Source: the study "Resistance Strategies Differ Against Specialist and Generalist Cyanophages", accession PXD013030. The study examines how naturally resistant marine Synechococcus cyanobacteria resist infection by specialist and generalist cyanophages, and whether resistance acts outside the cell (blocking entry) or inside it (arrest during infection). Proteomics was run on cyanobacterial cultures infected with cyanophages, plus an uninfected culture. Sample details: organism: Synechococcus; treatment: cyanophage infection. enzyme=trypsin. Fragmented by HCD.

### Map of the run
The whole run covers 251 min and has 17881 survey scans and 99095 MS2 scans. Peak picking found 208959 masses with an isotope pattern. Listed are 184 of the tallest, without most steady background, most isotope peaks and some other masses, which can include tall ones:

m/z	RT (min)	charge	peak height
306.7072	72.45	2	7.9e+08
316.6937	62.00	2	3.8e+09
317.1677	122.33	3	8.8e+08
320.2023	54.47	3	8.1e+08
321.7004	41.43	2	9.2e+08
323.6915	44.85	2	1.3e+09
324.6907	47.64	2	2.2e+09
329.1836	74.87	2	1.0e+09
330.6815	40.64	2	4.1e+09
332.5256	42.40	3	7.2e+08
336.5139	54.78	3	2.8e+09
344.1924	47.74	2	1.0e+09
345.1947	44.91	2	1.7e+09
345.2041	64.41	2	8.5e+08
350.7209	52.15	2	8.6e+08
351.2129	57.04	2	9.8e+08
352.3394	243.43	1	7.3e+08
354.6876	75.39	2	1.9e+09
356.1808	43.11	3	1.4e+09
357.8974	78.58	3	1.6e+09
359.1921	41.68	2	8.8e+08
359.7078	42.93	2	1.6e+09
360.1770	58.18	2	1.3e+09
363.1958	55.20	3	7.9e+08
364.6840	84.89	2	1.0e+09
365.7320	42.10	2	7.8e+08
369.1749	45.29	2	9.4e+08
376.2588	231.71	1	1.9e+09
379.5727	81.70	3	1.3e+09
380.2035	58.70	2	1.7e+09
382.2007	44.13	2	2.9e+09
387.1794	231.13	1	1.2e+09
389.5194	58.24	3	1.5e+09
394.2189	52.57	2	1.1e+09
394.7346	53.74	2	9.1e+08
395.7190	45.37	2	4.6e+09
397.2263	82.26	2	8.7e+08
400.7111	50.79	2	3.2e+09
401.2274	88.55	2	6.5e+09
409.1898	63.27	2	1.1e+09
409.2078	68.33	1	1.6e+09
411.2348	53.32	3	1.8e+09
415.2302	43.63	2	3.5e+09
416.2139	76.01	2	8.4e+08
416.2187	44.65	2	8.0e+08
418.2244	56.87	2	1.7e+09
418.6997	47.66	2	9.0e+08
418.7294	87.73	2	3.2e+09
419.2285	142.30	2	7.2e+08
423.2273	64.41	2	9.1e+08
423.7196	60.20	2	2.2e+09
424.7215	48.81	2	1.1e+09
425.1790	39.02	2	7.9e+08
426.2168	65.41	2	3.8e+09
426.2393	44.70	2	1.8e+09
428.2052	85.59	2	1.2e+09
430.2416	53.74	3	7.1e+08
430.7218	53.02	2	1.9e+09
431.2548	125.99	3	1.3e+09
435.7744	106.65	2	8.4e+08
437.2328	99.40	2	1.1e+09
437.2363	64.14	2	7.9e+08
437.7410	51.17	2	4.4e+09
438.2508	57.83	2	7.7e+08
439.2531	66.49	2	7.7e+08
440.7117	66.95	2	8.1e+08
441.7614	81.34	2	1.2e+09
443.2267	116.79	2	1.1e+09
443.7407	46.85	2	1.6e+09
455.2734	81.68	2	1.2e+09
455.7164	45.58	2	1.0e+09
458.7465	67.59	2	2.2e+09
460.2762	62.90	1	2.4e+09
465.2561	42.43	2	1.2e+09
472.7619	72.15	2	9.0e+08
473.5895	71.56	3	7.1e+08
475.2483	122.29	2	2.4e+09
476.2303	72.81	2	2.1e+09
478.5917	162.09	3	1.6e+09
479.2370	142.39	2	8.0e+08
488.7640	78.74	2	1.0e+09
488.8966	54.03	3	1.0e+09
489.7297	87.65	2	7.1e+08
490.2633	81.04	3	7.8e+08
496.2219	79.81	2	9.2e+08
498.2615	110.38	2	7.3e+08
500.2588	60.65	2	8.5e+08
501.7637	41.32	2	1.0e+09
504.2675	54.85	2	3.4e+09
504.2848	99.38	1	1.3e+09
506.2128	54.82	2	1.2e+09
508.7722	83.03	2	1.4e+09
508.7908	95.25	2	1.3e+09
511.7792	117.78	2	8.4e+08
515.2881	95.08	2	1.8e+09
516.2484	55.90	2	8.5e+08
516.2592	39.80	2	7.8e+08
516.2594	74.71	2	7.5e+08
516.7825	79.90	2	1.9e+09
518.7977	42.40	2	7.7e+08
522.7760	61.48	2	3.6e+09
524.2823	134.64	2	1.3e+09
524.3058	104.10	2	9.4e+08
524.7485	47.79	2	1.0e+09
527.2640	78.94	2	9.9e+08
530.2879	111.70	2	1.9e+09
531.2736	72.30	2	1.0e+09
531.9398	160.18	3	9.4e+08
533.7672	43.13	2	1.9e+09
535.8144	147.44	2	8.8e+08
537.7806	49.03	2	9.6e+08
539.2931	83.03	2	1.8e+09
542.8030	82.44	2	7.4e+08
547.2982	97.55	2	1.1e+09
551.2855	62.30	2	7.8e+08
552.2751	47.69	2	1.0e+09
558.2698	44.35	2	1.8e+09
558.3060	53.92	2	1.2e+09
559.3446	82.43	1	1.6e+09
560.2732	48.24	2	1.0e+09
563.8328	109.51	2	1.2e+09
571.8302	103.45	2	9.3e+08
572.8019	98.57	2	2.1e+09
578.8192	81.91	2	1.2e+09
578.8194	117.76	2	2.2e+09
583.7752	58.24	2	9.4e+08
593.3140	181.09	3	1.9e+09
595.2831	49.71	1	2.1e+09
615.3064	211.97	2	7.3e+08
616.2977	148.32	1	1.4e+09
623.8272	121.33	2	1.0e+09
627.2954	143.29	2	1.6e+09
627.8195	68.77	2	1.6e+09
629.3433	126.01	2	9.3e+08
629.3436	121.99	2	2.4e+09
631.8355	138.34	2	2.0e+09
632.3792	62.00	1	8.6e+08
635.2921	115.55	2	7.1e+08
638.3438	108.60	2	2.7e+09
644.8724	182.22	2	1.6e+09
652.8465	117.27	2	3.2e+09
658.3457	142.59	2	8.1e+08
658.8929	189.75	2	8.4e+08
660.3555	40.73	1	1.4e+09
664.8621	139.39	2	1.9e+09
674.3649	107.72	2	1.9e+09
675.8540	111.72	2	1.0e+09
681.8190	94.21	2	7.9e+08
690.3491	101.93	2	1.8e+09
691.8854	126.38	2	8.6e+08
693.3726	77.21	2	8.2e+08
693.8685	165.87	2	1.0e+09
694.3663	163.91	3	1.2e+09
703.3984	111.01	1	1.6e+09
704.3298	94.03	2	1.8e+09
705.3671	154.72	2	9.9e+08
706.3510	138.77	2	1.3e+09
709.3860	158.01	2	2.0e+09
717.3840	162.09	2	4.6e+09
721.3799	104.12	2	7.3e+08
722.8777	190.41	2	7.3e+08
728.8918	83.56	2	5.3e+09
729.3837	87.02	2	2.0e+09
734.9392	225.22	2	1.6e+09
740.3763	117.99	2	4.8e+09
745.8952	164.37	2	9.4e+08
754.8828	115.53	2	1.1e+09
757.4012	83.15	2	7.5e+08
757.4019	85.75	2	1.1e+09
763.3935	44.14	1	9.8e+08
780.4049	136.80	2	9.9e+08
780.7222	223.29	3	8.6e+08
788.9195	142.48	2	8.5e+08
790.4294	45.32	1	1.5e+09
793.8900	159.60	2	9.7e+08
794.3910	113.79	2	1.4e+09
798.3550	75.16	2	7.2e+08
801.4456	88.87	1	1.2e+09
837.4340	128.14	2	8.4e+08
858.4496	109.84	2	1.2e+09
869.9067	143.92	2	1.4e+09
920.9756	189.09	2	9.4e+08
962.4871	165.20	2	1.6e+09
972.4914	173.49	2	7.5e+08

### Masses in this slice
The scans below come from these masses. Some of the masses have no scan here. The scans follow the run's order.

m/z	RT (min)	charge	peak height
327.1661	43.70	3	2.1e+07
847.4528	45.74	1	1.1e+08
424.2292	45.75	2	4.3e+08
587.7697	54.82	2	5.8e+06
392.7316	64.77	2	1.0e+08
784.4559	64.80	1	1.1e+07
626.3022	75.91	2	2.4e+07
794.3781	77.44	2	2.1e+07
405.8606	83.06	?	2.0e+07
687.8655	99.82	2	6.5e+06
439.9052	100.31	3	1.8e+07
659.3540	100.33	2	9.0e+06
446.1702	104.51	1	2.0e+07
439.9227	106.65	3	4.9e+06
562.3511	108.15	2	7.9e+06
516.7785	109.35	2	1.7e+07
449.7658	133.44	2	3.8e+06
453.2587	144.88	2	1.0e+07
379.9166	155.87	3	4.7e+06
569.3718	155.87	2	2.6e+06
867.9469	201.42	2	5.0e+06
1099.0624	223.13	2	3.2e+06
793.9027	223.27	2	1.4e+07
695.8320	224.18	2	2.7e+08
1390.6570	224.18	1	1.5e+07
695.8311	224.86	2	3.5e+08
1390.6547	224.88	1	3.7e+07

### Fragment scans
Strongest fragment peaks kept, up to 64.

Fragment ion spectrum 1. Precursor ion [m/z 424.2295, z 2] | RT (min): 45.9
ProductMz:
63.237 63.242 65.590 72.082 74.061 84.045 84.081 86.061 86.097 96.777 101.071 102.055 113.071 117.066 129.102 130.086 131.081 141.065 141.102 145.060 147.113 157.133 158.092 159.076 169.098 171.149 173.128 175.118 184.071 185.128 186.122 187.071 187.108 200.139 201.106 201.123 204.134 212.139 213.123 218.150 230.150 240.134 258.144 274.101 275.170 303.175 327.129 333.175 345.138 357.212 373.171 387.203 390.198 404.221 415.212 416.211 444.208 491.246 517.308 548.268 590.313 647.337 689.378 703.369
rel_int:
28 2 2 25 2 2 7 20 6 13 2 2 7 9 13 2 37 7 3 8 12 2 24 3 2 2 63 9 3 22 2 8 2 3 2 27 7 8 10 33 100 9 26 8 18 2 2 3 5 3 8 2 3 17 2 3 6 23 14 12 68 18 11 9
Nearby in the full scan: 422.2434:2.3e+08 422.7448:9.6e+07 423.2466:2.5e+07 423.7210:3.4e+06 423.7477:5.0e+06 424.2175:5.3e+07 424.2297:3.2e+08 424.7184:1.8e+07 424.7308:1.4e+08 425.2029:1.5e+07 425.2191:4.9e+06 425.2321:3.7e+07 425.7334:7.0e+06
Fragment assignments: 147.113 y1, 218.150 y2, 333.175 y3, 491.246 y5, 590.313 y6, 689.378 y7, 159.076 b1, 258.144 b2, 357.212 b3, 129.102 y1-H2O, 130.086 y1-NH3, 200.139 y2-H2O, 201.123 y2-NH3, 240.134 b2-H2O, 131.081 a1, 230.150 a2, 169.098 int(VS-H2O), 187.071 int(AD), 187.108 int(VS), 274.101 int(SAD), 345.138 int(SADA), 373.171 int(VSAD), 72.082 immonium V, 74.061 immonium T, 84.081 immonium K-NH3
Candidate peptides:
1) (cam)-TVVSADAK | 0.85

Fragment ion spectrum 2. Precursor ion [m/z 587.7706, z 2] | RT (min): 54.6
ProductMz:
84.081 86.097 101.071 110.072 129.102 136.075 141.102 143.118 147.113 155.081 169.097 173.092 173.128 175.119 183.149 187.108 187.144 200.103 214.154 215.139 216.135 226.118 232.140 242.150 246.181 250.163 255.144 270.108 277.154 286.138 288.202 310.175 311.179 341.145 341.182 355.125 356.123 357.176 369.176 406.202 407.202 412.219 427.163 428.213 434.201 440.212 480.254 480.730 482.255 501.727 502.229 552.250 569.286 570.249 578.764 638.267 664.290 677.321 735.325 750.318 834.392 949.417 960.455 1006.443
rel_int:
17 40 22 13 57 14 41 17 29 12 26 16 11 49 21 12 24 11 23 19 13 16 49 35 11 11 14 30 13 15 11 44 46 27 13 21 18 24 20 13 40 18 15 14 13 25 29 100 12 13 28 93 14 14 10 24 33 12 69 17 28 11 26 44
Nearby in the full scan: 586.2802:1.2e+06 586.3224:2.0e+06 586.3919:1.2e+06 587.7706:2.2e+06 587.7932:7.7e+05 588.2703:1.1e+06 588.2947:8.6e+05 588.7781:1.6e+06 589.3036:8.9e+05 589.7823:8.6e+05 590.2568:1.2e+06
Fragment assignments: 175.119 y1, 232.140 y2, 434.201 y4, 664.290 y6, 735.325 y7, 834.392 y8, 949.417 y9, 1006.443 y10, 552.250 y11^2, 169.097 b2, 226.118 b3, 341.145 b4, 440.212 b5, 141.102 a2, 412.219 a5, 578.764 precursor-H2O^2, 270.108 int(PGD), 286.138 int(DVA), 369.176 int(PGDV)
Candidate peptides:
1) APGDVATESDGR | 0.99

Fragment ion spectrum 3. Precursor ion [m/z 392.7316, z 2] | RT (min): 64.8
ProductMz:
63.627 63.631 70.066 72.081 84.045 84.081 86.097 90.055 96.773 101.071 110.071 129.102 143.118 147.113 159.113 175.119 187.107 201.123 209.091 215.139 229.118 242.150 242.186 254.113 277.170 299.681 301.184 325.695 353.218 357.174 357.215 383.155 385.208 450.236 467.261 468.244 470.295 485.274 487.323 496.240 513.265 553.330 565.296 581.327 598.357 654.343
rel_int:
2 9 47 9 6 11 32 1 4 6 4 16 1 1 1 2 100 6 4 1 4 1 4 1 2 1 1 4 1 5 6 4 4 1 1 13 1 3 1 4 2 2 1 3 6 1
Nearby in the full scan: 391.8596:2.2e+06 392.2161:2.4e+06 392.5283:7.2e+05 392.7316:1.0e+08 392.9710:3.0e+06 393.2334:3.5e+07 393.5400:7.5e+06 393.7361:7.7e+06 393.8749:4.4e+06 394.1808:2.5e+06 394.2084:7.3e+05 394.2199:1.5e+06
Fragment assignments: 90.055 y1, 187.107 y2, 242.186 b2, 357.215 b3, 470.295 b4, 598.357 b5, 299.681 b5^2, 654.343 y6-NH3, 581.327 b5-NH3, 201.123 int(DL-CO), 229.118 int(DL), 242.150 int(LQ), 357.174 int(DLQ), 485.274 int(KDLQ), 70.066 immonium P, 84.045 immonium Q-NH3, 84.081 immonium K-NH3, 86.097 immonium L/I, 101.071 immonium Q
Candidate peptides:
1) LKDLQPA | 0.95

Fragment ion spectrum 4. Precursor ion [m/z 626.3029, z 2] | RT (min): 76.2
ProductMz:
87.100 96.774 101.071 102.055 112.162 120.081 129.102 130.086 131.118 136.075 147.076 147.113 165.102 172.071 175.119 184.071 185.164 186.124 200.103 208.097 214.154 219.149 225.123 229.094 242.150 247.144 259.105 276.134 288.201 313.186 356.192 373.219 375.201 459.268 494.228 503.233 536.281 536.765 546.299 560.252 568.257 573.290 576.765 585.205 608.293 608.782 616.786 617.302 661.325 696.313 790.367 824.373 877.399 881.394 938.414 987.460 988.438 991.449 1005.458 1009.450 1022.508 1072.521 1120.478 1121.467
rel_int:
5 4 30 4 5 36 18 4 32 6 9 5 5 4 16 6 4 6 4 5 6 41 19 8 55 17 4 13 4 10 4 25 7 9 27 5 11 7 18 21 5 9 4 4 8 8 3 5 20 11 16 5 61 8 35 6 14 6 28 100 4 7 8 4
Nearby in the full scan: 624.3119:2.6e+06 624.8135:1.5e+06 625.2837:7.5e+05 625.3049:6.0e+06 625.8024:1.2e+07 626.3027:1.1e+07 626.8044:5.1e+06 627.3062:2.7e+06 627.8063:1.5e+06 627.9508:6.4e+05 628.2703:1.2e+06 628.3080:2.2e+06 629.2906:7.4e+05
Fragment assignments: 175.119 y1, 288.201 y2, 459.268 y4, 546.299 y5, 661.325 y6, 790.367 y7, 877.399 y8, 1005.458 y9, 503.233 y9^2, 576.765 y10^2, 247.144 b2, 375.201 b3, 988.438 y9-NH3, 494.228 y9-H2O^2, 568.257 y10-NH3^2, 219.149 a2, 259.105 int(SGN), 101.071 immonium Q, 102.055 immonium E, 120.081 immonium F
Candidate peptides:
1) VFQSEDSGNIR | 0.99

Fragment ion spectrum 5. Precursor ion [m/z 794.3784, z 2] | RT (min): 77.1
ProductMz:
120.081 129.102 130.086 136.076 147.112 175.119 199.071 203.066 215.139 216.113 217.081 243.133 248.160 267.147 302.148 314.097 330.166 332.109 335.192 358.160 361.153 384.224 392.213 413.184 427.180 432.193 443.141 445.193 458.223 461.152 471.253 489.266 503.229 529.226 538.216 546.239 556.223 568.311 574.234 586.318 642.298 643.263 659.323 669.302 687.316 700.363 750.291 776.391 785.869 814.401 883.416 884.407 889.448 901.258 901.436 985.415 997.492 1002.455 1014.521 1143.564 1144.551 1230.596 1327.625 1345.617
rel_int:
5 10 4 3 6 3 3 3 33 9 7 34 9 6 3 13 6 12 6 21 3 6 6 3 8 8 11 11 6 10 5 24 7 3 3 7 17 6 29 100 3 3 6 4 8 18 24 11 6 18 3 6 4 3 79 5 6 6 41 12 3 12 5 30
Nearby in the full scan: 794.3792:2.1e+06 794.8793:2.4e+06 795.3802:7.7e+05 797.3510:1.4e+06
Fragment assignments: 147.112 y1, 248.160 y2, 335.192 y3, 392.213 y4, 489.266 y5, 586.318 y6, 700.363 y7, 814.401 y8, 901.436 y9, 1014.521 y10, 1143.564 y11, 1230.596 y12, 1345.617 y13, 243.133 b2, 358.160 b3, 445.193 b4, 574.234 b5, 687.316 b6, 129.102 y1-H2O, 130.086 y1-NH3, 471.253 y5-H2O, 568.311 y6-H2O, 884.407 y9-NH3, 997.492 y10-NH3, 427.180 b4-H2O, 556.223 b5-H2O, 669.302 b6-H2O, 985.415 b9-NH3, 215.139 a2, 330.166 a3, 546.239 a5, 659.323 a6, 785.869 precursor-NH3^2, 199.071 int(SE-H2O), 203.066 int(DS), 217.081 int(SE), 314.097 int(EDS-H2O), 332.109 int(EDS), 461.152 int(EDSE)
Candidate peptides:
1) IEDSEISNNPPGSTK | 0.99

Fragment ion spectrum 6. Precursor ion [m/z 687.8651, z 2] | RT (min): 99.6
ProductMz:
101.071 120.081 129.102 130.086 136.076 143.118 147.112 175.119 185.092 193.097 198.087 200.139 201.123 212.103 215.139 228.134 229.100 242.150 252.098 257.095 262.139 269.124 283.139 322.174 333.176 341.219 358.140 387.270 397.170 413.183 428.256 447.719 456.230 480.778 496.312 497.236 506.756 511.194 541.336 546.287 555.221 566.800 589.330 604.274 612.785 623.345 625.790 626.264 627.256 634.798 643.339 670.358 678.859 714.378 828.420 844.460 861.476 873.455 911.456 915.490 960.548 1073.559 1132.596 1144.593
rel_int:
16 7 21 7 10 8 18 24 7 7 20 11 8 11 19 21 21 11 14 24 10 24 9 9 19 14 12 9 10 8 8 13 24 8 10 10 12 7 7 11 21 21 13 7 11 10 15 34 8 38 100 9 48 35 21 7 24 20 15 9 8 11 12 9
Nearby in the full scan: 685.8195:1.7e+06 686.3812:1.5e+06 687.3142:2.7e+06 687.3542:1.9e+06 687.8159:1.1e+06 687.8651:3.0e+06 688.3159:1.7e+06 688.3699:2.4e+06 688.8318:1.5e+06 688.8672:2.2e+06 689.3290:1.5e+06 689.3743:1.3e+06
Fragment assignments: 175.119 y1, 387.270 y3, 589.330 y5, 861.476 y7, 960.548 y8, 480.778 y8^2, 1132.596 y10, 566.800 y10^2, 623.345 y11^2, 844.460 y7-NH3, 397.170 b4-H2O, 215.139 a2, 678.859 precursor-H2O^2
Candidate peptides:
1) ELGDVSK(cam)SDLVR | 0.70

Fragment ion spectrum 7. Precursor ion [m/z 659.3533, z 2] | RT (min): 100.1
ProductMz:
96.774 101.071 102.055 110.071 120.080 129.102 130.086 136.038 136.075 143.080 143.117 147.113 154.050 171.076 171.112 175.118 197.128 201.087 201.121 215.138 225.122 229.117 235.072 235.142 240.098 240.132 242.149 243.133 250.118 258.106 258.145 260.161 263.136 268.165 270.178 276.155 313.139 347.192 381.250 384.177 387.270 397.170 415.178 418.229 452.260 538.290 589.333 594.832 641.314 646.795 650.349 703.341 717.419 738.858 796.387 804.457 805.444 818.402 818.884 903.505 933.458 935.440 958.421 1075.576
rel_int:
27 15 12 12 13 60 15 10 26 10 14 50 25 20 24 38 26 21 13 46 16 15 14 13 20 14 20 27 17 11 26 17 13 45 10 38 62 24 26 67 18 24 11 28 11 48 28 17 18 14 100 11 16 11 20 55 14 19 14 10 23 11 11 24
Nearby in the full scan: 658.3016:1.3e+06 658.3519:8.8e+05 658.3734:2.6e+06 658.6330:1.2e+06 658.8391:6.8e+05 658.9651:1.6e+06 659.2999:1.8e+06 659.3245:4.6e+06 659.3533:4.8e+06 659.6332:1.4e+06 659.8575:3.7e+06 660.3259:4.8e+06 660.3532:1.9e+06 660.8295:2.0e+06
Fragment assignments: 175.118 y1, 387.270 y3, 589.333 y5, 717.419 y6, 804.457 y7, 452.260 y8^2, 1075.576 y10, 538.290 y10^2, 594.832 y11^2, 243.133 b2, 415.178 b4, 225.122 b2-H2O, 397.170 b4-H2O, 102.055 a1, 215.138 a2, 650.349 precursor-H2O^2
Candidate peptides:
1) ELGDVSKSDLVR | 0.99

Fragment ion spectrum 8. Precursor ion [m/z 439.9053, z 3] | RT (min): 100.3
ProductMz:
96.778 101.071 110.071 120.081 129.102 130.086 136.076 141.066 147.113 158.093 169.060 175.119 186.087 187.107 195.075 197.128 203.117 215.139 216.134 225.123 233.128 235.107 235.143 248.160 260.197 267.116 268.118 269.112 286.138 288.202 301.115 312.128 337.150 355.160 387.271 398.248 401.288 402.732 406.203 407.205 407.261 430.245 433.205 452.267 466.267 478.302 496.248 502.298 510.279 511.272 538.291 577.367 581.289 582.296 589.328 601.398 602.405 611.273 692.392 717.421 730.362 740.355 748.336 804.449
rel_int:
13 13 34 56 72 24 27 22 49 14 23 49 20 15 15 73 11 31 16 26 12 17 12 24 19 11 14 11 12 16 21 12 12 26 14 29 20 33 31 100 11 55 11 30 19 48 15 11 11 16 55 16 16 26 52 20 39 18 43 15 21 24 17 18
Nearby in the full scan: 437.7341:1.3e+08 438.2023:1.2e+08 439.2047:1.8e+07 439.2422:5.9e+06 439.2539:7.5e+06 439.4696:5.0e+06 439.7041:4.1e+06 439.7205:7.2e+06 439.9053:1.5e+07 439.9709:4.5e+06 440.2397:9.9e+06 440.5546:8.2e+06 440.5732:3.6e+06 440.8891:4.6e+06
The same neutral mass as scan 7, in a different charge state and at about the same time. Shared peaks include that scan's y1, y3, y5, y6, y7, y8^2 and y10^2.
Fragment assignments: 175.119 y1, 387.271 y3, 502.298 y4, 589.328 y5, 717.421 y6, 804.449 y7, 402.732 y7^2, 452.267 y8^2, 538.291 y10^2, 158.093 y1-NH3, 225.123 b2-H2O, 215.139 a2, 286.138 int(LGD)
Candidate peptides:
1) ELGDVSKSDLVR | 0.99

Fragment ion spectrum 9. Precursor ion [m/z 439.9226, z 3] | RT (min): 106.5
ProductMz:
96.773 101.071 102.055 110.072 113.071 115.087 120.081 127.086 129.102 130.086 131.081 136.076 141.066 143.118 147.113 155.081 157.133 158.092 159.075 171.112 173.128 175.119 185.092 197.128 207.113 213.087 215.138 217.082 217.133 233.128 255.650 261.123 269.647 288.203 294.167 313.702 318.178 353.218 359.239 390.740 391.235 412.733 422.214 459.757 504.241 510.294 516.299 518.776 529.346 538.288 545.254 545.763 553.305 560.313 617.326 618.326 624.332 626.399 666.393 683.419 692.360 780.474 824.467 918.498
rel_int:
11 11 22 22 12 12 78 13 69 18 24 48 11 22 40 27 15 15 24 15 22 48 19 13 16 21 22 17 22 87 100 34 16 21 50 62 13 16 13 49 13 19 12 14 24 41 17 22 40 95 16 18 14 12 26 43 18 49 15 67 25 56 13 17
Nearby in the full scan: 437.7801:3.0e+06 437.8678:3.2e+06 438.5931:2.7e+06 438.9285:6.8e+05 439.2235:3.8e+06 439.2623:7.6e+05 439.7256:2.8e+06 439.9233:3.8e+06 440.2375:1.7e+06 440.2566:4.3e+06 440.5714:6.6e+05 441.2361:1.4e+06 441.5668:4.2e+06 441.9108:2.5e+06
Fragment assignments: 175.119 y1, 288.203 y2, 359.239 y3, 529.346 y5, 626.399 y6, 313.702 y6^2, 683.419 y7, 780.474 y8, 390.740 y8^2, 294.167 b2, 538.288 b4, 269.647 b4^2, 692.360 b6, 158.092 y1-NH3, 666.393 y7-NH3, 617.326 b5-H2O, 510.294 a4, 127.086 int(PG-CO), 143.118 int(GL-CO), 155.081 int(PG), 171.112 int(GL), 110.072 immonium H, 120.081 immonium F
Candidate peptides:
1) RHPFPGPGLAIR | 0.99

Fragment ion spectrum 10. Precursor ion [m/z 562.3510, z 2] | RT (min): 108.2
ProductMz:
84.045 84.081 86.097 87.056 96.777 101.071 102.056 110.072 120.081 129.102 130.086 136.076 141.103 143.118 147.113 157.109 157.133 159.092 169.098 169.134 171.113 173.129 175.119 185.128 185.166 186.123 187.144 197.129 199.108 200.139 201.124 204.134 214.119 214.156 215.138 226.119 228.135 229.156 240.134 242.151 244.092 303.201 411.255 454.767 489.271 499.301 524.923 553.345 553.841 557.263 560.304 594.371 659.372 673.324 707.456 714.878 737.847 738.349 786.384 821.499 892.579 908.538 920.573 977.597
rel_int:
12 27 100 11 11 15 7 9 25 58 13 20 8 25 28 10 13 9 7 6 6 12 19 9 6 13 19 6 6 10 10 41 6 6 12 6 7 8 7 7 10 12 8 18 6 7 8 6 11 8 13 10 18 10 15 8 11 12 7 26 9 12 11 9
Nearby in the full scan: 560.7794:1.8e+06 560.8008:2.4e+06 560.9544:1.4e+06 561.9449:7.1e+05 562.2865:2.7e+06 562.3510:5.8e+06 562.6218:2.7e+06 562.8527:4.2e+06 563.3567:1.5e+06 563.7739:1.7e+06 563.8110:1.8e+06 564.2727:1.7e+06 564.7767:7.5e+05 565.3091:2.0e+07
Fragment assignments: 147.113 y1, 204.134 y2, 303.201 y3, 594.371 b6, 707.456 b7, 821.499 b8, 411.255 b8^2, 920.573 b9, 977.597 b10, 129.102 y1-H2O, 130.086 y1-NH3, 186.123 y2-H2O, 553.345 precursor-H2O^2, 553.841 precursor-NH3^2, 84.081 immonium K-NH3, 86.097 immonium L/I, 87.056 immonium N
Candidate peptides:
1) RPAVLGINVGK | 0.99

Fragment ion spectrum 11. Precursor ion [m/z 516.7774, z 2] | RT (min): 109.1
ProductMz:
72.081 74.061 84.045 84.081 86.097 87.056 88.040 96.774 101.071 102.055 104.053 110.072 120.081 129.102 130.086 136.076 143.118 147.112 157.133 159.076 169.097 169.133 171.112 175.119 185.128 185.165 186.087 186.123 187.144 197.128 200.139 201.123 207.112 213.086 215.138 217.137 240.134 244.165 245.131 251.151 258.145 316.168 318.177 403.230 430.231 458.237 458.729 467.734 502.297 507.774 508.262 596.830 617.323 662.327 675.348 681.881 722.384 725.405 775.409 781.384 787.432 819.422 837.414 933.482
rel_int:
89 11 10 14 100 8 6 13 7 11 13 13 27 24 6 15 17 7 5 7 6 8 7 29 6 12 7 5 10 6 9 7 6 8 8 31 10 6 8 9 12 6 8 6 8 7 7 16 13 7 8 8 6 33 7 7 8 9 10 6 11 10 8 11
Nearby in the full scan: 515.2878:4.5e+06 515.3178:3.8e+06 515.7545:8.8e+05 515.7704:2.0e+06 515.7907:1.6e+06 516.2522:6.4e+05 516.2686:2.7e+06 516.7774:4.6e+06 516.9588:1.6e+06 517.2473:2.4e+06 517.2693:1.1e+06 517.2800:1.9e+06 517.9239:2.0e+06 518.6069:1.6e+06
Fragment assignments: 175.119 y1, 403.230 y3, 502.297 y4, 662.327 y5, 775.409 y6, 933.482 y8, 258.145 b3, 458.237 y8-H2O^2, 458.729 y8-NH3^2, 240.134 b3-H2O, 725.405 b7-H2O, 129.102 a2, 507.774 precursor-H2O^2, 508.262 precursor-NH3^2, 159.076 int(GT), 187.144 int(TL-CO), 197.128 int(TL-H2O), 215.138 int(TL), 72.081 immonium V, 74.061 immonium T, 86.097 immonium L/I, 88.040 immonium D
Candidate peptides:
1) VGTLC(cam)VIDR | 0.99

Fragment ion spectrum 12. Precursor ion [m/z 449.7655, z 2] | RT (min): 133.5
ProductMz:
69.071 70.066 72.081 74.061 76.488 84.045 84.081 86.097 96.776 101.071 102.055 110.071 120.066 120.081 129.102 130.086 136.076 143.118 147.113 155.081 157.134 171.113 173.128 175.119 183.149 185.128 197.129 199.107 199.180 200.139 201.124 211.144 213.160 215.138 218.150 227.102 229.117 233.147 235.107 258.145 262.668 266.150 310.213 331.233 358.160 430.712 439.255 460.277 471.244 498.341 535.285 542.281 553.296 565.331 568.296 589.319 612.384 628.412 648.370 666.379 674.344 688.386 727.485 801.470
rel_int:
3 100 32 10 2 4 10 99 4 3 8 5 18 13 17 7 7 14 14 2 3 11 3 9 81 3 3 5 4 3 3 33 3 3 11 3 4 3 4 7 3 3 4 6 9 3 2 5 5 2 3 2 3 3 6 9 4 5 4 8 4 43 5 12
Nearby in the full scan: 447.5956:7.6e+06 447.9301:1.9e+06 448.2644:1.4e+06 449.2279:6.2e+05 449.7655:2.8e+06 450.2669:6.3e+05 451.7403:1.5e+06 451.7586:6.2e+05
Fragment assignments: 147.113 y1, 218.150 y2, 331.233 y3, 460.277 y4, 589.319 y5, 688.386 y6, 801.470 y7, 211.144 b2, 310.213 b3, 439.255 b4, 568.296 b5, 129.102 y1-H2O, 130.086 y1-NH3, 200.139 y2-H2O, 201.124 y2-NH3, 183.149 a2, 157.134 int(IA-CO), 185.128 int(IA), 213.160 int(IV), 229.117 int(VE), 358.160 int(VEE), 471.244 int(IVEE), 70.066 immonium P, 72.081 immonium V, 84.045 immonium E-H2O, 84.081 immonium K-NH3, 86.097 immonium L/I, 102.055 immonium E
Candidate peptides:
1) PIVEEIAK | 0.99

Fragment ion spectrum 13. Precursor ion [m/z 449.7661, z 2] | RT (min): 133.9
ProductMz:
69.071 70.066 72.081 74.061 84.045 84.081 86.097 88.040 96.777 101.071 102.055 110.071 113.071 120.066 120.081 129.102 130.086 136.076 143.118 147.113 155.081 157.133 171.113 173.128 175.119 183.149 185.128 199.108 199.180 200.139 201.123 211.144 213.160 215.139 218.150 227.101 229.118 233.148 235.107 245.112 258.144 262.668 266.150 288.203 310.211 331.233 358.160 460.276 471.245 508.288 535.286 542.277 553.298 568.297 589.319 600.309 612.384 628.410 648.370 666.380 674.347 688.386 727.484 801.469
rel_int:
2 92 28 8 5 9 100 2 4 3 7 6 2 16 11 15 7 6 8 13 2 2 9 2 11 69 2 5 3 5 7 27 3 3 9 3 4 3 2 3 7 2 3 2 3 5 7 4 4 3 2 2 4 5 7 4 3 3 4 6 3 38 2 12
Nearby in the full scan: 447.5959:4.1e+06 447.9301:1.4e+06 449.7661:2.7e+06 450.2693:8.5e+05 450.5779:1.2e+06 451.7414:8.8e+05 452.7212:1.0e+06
Same precursor as scan 12 and at about the same time. Shared peaks include scan 12's b5, y1, y2, y3, y4, y5, y6 and y7.
Fragment assignments: 147.113 y1, 218.150 y2, 331.233 y3, 460.276 y4, 589.319 y5, 688.386 y6, 801.469 y7, 211.144 b2, 310.211 b3, 568.297 b5, 129.102 y1-H2O, 130.086 y1-NH3, 200.139 y2-H2O, 201.123 y2-NH3, 183.149 a2, 157.133 int(IA-CO), 185.128 int(IA), 213.160 int(IV), 229.118 int(VE), 358.160 int(VEE), 471.245 int(IVEE), 70.066 immonium P, 72.081 immonium V, 84.045 immonium E-H2O, 84.081 immonium K-NH3, 86.097 immonium L/I, 102.055 immonium E
Candidate peptides:
1) PIVEEIAK | 0.99

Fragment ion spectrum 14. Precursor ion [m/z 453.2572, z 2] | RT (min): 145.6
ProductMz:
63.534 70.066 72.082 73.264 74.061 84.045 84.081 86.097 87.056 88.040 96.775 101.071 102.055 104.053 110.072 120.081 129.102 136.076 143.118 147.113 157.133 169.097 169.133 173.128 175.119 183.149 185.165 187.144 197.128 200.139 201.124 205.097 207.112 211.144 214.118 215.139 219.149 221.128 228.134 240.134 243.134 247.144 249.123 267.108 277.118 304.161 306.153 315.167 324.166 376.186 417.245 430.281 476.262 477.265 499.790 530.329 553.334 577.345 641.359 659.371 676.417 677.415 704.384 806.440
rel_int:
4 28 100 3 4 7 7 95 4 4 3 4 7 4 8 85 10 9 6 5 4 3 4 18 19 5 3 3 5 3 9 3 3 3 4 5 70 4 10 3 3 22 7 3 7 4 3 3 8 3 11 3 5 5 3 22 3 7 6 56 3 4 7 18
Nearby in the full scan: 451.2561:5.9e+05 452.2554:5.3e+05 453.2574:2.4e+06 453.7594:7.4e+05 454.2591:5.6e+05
Fragment assignments: 175.119 y1, 304.161 y2, 417.245 y3, 530.329 y4, 659.371 y5, 806.440 y6, 247.144 b2, 376.186 b3, 641.359 y5-H2O, 219.149 a2, 215.139 int(EL-CO), 243.134 int(EL), 249.123 int(FE-CO), 277.118 int(FE), 72.082 immonium V, 84.045 immonium E-H2O, 86.097 immonium L/I, 102.055 immonium E, 120.081 immonium F
Candidate peptides:
1) VFELLER | 0.99

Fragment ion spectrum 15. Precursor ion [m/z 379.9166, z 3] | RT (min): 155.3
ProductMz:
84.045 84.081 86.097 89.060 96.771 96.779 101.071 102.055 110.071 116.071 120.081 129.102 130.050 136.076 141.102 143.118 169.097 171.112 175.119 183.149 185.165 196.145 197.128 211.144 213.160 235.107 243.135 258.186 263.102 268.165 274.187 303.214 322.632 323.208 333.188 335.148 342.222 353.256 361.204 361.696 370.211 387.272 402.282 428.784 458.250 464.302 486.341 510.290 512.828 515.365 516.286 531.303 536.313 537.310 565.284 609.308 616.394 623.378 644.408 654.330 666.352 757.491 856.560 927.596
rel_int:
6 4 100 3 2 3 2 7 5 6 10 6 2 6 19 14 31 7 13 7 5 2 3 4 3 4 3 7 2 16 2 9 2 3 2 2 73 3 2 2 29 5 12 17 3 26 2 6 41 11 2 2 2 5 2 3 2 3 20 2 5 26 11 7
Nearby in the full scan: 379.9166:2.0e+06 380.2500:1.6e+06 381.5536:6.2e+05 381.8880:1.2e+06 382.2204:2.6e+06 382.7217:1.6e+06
Fragment assignments: 175.119 y1, 303.214 y2, 402.282 y3, 515.365 y4, 258.186 y4^2, 644.408 y5, 757.491 y6, 856.560 y7, 428.784 y7^2, 927.596 y8, 464.302 y8^2, 512.828 y9^2, 342.222 y9^3, 211.144 b2, 623.378 b6, 183.149 a2, 141.102 int(PA-CO), 143.118 int(AV-CO), 169.097 int(PA), 171.112 int(AV), 185.165 int(VL-CO), 213.160 int(VL), 243.135 int(LE), 268.165 int(PAV), 510.290 int(PAVLE), 84.045 immonium E-H2O, 84.081 immonium K-NH3, 86.097 immonium L/I, 102.055 immonium E
Candidate peptides:
1) IPAVLELVKR | 0.99

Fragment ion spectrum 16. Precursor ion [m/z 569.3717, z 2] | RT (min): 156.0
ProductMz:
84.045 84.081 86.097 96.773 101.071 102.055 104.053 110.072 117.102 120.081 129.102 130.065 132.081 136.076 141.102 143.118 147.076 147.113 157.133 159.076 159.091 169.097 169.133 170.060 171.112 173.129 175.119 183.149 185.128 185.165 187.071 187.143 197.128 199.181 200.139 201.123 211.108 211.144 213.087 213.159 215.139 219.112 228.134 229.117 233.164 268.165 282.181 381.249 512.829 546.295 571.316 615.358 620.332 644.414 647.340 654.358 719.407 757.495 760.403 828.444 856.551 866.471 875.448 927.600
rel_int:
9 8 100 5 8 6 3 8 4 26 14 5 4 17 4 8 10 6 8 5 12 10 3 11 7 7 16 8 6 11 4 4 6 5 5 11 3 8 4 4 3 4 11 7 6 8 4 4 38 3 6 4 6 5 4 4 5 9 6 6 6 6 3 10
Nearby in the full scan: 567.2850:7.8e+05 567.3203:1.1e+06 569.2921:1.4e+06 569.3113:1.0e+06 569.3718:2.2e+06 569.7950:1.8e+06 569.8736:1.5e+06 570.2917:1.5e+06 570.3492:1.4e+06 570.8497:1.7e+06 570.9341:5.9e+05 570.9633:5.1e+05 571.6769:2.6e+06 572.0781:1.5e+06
Same neutral mass as scan 15, in a different charge state. Recurring here: scan 15's b2, y1, y5, y6, y8 and y9^2.
Fragment assignments: 175.119 y1, 644.414 y5, 757.495 y6, 927.600 y8, 512.829 y9^2, 211.144 b2, 282.181 b3, 381.249 b4, 183.149 a2, 268.165 int(PAV), 84.045 immonium E-H2O, 84.081 immonium K-NH3, 86.097 immonium L/I, 102.055 immonium E
Candidate peptides:
1) IPAVLELVKR | 0.99

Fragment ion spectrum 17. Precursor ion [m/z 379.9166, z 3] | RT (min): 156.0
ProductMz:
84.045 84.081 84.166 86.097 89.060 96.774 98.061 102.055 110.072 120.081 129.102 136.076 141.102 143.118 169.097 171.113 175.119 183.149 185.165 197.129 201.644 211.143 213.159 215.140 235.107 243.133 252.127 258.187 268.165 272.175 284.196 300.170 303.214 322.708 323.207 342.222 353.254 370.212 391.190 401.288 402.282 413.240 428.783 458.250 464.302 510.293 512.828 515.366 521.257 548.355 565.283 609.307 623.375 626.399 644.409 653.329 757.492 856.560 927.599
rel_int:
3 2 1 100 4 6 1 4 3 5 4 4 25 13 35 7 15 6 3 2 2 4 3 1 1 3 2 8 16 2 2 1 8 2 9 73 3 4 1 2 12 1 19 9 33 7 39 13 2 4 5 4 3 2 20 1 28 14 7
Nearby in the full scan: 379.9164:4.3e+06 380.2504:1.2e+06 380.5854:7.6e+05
Same precursor as scan 15. Shared peaks include scan 15's y5, y6, y7, y7^2, y8, y8^2, y9^2 and y9^3.
Fragment assignments: 175.119 y1, 303.214 y2, 402.282 y3, 201.644 y3^2, 515.366 y4, 258.187 y4^2, 644.409 y5, 322.708 y5^2, 757.492 y6, 856.560 y7, 428.783 y7^2, 927.599 y8, 464.302 y8^2, 512.828 y9^2, 342.222 y9^3, 211.143 b2, 623.375 b6, 626.399 y5-H2O, 183.149 a2, 141.102 int(PA-CO), 143.118 int(AV-CO), 169.097 int(PA), 171.113 int(AV), 185.165 int(VL-CO), 213.159 int(VL), 215.140 int(LE-CO), 243.133 int(LE), 268.165 int(PAV), 284.196 int(AVL), 413.240 int(AVLE), 510.293 int(PAVLE), 84.045 immonium E-H2O, 84.081 immonium K-NH3, 86.097 immonium L/I, 102.055 immonium E
Candidate peptides:
1) IPAVLELVKR | 0.99

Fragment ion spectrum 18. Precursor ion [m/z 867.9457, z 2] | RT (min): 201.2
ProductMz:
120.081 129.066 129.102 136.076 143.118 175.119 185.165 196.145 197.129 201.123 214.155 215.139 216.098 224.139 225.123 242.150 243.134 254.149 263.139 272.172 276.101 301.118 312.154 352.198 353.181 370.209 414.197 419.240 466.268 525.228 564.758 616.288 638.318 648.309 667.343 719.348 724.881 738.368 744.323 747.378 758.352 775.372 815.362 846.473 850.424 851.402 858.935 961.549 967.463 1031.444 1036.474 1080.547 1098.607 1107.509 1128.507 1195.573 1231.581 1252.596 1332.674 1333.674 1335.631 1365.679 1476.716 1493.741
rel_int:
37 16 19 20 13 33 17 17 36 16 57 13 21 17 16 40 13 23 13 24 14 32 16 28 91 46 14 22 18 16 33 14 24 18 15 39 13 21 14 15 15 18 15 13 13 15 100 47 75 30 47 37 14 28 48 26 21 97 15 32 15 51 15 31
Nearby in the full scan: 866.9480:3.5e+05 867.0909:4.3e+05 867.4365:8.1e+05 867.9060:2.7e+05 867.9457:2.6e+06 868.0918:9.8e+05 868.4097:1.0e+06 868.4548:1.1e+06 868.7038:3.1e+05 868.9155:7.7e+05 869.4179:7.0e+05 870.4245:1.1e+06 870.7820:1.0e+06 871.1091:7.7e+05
Fragment assignments: 263.139 y2, 419.240 y3, 648.309 y5, 719.348 y6, 967.463 y8, 1080.547 y9, 1195.573 y10, 1252.596 y11, 1365.679 y12, 1493.741 y13, 747.378 y13^2, 242.150 b2, 370.209 b3, 1476.716 y13-NH3, 738.368 y13-H2O^2, 224.139 b2-H2O, 225.123 b2-NH3, 352.198 b3-H2O, 353.181 b3-NH3, 466.268 b4-NH3, 638.318 b6-NH3, 214.155 a2, 858.935 precursor-H2O^2, 197.129 int(IT-H2O), 215.139 int(IT), 414.197 int(QLGD), 120.081 immonium F
Candidate peptides:
1) QIQLGDITFANDRPF | 0.99

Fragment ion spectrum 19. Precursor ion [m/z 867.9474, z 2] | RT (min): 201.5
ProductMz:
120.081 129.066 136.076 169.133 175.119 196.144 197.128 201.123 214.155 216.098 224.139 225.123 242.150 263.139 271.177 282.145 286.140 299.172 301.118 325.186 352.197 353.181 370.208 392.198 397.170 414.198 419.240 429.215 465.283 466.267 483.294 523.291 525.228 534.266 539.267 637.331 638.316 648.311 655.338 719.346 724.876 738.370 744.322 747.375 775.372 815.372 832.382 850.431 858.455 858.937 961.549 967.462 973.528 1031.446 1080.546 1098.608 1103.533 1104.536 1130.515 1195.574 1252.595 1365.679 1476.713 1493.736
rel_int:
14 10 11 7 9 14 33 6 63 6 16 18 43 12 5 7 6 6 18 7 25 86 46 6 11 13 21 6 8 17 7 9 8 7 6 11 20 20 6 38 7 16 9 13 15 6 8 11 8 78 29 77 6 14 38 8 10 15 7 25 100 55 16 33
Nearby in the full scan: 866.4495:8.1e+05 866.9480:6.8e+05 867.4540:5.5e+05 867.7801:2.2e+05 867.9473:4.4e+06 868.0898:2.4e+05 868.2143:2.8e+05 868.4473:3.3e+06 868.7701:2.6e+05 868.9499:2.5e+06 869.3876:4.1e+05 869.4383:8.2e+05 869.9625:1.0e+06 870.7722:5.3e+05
The same precursor as scan 18 and at about the same time. The peaks in common include that scan's y6, y8, y9, y10, y11, y12, y13 and y13^2.
Fragment assignments: 263.139 y2, 419.240 y3, 534.266 y4, 648.311 y5, 719.346 y6, 967.462 y8, 1080.546 y9, 1195.574 y10, 1252.595 y11, 1365.679 y12, 1493.736 y13, 747.375 y13^2, 242.150 b2, 370.208 b3, 483.294 b4, 655.338 b6, 1476.713 y13-NH3, 738.370 y13-H2O^2, 224.139 b2-H2O, 225.123 b2-NH3, 352.197 b3-H2O, 353.181 b3-NH3, 465.283 b4-H2O, 466.267 b4-NH3, 523.291 b5-NH3, 637.331 b6-H2O, 638.316 b6-NH3, 214.155 a2, 858.937 precursor-H2O^2, 286.140 int(LGD), 299.172 int(QLG), 414.198 int(QLGD), 120.081 immonium F
Candidate peptides:
1) QIQLGDITFANDRPF | 0.99

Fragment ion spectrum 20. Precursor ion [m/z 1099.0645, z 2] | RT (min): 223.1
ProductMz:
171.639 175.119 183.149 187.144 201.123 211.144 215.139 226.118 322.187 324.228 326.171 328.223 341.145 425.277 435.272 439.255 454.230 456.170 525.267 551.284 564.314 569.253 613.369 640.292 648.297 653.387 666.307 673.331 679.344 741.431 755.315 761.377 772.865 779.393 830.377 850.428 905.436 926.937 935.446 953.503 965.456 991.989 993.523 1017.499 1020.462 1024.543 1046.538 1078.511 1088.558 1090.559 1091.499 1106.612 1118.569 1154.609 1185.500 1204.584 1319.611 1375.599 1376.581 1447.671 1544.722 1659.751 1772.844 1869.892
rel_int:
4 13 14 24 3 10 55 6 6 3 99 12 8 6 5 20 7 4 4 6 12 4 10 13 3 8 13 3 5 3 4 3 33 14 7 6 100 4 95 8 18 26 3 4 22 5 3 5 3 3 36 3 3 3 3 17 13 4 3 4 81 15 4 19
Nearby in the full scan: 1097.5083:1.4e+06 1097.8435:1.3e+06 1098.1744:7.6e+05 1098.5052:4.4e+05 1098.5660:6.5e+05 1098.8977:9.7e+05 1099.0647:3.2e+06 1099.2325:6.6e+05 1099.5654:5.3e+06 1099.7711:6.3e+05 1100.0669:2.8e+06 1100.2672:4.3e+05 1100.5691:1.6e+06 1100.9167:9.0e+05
Fragment assignments: 175.119 y1, 322.187 y2, 435.272 y3, 564.314 y4, 679.344 y5, 905.436 y7, 1020.462 y8, 1091.499 y9, 1204.584 y10, 1319.611 y11, 1447.671 y12, 1544.722 y13, 772.865 y13^2, 1659.751 y14, 830.377 y14^2, 1772.844 y15, 1869.892 y16, 935.446 y16^2, 991.989 y17^2, 215.139 b2, 328.223 b3, 425.277 b4, 653.387 b6, 993.523 b9, 1106.612 b10, 926.937 y16-NH3^2, 187.144 a2, 183.149 int(LP-CO), 211.144 int(LP), 226.118 int(PQ), 324.228 int(LLP), 326.171 int(PLD), 341.145 int(DPQ), 439.255 int(LPLD), 454.230 int(LDPQ), 456.170 int(DPQD), 525.267 int(PQDIA), 551.284 int(PLDPQ), 640.292 int(PQDIAD), 666.307 int(PLDPQD)
Candidate peptides:
1) TLLPLDPQDIADPEDEIFR | 0.90

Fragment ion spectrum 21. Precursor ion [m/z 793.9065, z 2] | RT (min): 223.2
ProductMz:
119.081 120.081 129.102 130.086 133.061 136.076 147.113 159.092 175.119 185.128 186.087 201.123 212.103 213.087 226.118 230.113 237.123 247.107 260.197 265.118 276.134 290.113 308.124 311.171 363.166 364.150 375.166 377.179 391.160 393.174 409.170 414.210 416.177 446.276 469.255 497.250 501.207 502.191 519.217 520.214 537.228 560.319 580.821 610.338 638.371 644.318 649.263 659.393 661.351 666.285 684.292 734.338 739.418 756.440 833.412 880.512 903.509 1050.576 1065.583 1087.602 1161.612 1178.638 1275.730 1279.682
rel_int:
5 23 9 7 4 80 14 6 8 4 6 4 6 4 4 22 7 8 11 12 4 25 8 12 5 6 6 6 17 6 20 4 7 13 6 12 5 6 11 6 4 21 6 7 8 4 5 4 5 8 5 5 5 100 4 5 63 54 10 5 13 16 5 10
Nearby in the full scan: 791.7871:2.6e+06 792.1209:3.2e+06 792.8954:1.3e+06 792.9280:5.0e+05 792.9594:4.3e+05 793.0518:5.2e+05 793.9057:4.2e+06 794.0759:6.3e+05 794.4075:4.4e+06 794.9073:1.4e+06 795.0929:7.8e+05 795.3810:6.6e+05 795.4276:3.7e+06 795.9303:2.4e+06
Fragment assignments: 147.113 y1, 260.197 y2, 446.276 y3, 560.319 y4, 659.393 y5, 756.440 y6, 903.509 y7, 1050.576 y8, 1178.638 y9, 1279.682 y10, 308.124 b3, 409.170 b4, 537.228 b5, 684.292 b6, 129.102 y1-H2O, 130.086 y1-NH3, 739.418 y6-NH3, 1161.612 y9-NH3, 290.113 b3-H2O, 391.160 b4-H2O, 519.217 b5-H2O, 666.285 b6-H2O, 212.103 int(TQ-H2O), 230.113 int(TQ), 237.123 int(YT-CO), 247.107 int(YT-H2O), 265.118 int(YT), 276.134 int(QF), 311.171 int(PVN), 375.166 int(YTQ-H2O), 377.179 int(TQF), 393.174 int(YTQ), 414.210 int(NWL), 497.250 int(PVNW), 610.338 int(PVNWL), 120.081 immonium F, 136.076 immonium Y, 159.092 immonium W
Candidate peptides:
1) GSYTQFFPVNWLK | 0.99

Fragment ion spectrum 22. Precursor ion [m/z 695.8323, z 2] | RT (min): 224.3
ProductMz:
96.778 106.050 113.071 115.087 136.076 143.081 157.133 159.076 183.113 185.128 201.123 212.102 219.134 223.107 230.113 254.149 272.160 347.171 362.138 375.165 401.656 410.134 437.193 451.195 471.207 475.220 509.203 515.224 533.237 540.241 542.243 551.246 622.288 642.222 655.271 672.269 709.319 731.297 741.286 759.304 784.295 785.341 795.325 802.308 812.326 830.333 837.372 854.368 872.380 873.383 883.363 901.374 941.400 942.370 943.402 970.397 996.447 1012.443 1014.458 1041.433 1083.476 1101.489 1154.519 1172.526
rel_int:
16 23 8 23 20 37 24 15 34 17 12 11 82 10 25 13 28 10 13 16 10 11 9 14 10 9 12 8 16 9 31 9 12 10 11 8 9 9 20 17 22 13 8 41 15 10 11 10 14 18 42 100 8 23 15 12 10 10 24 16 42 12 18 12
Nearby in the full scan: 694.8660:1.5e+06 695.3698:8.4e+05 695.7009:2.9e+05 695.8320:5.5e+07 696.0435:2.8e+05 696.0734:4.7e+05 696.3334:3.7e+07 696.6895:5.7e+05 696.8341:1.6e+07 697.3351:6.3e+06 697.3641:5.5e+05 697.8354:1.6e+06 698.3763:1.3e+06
Fragment assignments: 106.050 y1, 219.134 y2, 143.081 b2, 230.113 b3, 540.241 b5, 655.271 b6, 802.308 b7, 901.374 b8, 1014.458 b9, 1101.489 b10, 1172.526 b11, 201.123 y2-H2O, 272.160 y3-H2O, 212.102 b3-H2O, 375.165 b4-H2O, 784.295 b7-H2O, 837.372 b8-CH4SO, 883.363 b8-H2O, 996.447 b9-H2O, 1083.476 b10-H2O, 1154.519 b11-H2O, 115.087 a2, 873.383 a8, 157.133 int(AI-CO), 159.076 int(AS), 185.128 int(AI), 362.138 int(DM(ox)V), 410.134 int(FDM(ox)), 475.220 int(DM(ox)VI), 509.203 int(FDM(ox)V), 136.076 immonium Y
Candidate peptides:
1) AASYFDM(ox)VISAIS | 0.99

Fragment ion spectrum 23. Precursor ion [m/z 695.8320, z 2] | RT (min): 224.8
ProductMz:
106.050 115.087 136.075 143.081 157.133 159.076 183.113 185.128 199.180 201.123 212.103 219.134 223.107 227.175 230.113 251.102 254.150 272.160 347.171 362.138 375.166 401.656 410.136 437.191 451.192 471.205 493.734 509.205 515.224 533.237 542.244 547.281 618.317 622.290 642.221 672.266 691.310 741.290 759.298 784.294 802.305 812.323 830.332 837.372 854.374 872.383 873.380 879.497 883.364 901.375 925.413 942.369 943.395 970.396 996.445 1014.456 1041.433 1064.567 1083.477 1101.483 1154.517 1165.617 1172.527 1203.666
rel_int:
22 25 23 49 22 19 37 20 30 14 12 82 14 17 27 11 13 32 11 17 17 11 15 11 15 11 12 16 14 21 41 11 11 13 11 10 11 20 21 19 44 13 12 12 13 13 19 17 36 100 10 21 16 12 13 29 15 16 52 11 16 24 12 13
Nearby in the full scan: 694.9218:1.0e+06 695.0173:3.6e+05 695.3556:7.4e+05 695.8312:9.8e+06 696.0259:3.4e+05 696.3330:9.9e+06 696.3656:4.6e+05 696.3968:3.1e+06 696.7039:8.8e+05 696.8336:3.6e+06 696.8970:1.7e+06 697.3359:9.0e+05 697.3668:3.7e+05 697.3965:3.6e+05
The same precursor as scan 22 and at about the same time. Recurring here: scan 22's b3, b7, b8, b9, b10, b11, y1 and y2.
Fragment assignments: 106.050 y1, 219.134 y2, 143.081 b2, 230.113 b3, 802.305 b7, 901.375 b8, 1014.456 b9, 1101.483 b10, 1172.527 b11, 201.123 y2-H2O, 272.160 y3-H2O, 212.103 b3-H2O, 375.166 b4-H2O, 784.294 b7-H2O, 837.372 b8-CH4SO, 883.364 b8-H2O, 996.445 b9-H2O, 1083.477 b10-H2O, 1154.517 b11-H2O, 115.087 a2, 873.380 a8, 157.133 int(AI-CO), 159.076 int(AS), 185.128 int(AI), 223.107 int(SY-CO), 251.102 int(SY), 362.138 int(DM(ox)V), 410.136 int(FDM(ox)), 509.205 int(FDM(ox)V), 136.075 immonium Y
Candidate peptides:
1) AASYFDM(ox)VISAIS | 0.99

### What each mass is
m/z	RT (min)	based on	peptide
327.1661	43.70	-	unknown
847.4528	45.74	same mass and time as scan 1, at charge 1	(cam)-TVVSADAK
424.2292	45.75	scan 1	(cam)-TVVSADAK
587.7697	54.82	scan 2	APGDVATESDGR
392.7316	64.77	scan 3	LKDLQPA
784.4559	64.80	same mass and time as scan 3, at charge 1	LKDLQPA
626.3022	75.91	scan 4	VFQSEDSGNIR
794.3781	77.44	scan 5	IEDSEISNNPPGSTK
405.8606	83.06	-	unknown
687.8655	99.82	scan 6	ELGDVSK(cam)SDLVR (uncertain)
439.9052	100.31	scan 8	ELGDVSKSDLVR
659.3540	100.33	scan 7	ELGDVSKSDLVR
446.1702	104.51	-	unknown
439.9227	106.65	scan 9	RHPFPGPGLAIR
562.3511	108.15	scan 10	RPAVLGINVGK
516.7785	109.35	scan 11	VGTLC(cam)VIDR
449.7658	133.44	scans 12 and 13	PIVEEIAK
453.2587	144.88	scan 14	VFELLER
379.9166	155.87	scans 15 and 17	IPAVLELVKR
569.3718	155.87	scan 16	IPAVLELVKR
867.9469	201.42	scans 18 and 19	QIQLGDITFANDRPF
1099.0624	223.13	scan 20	TLLPLDPQDIADPEDEIFR
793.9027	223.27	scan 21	GSYTQFFPVNWLK
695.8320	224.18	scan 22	AASYFDM(ox)VISAIS
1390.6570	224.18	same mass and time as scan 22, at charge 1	AASYFDM(ox)VISAIS
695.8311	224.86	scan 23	AASYFDM(ox)VISAIS
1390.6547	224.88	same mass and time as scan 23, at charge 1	AASYFDM(ox)VISAIS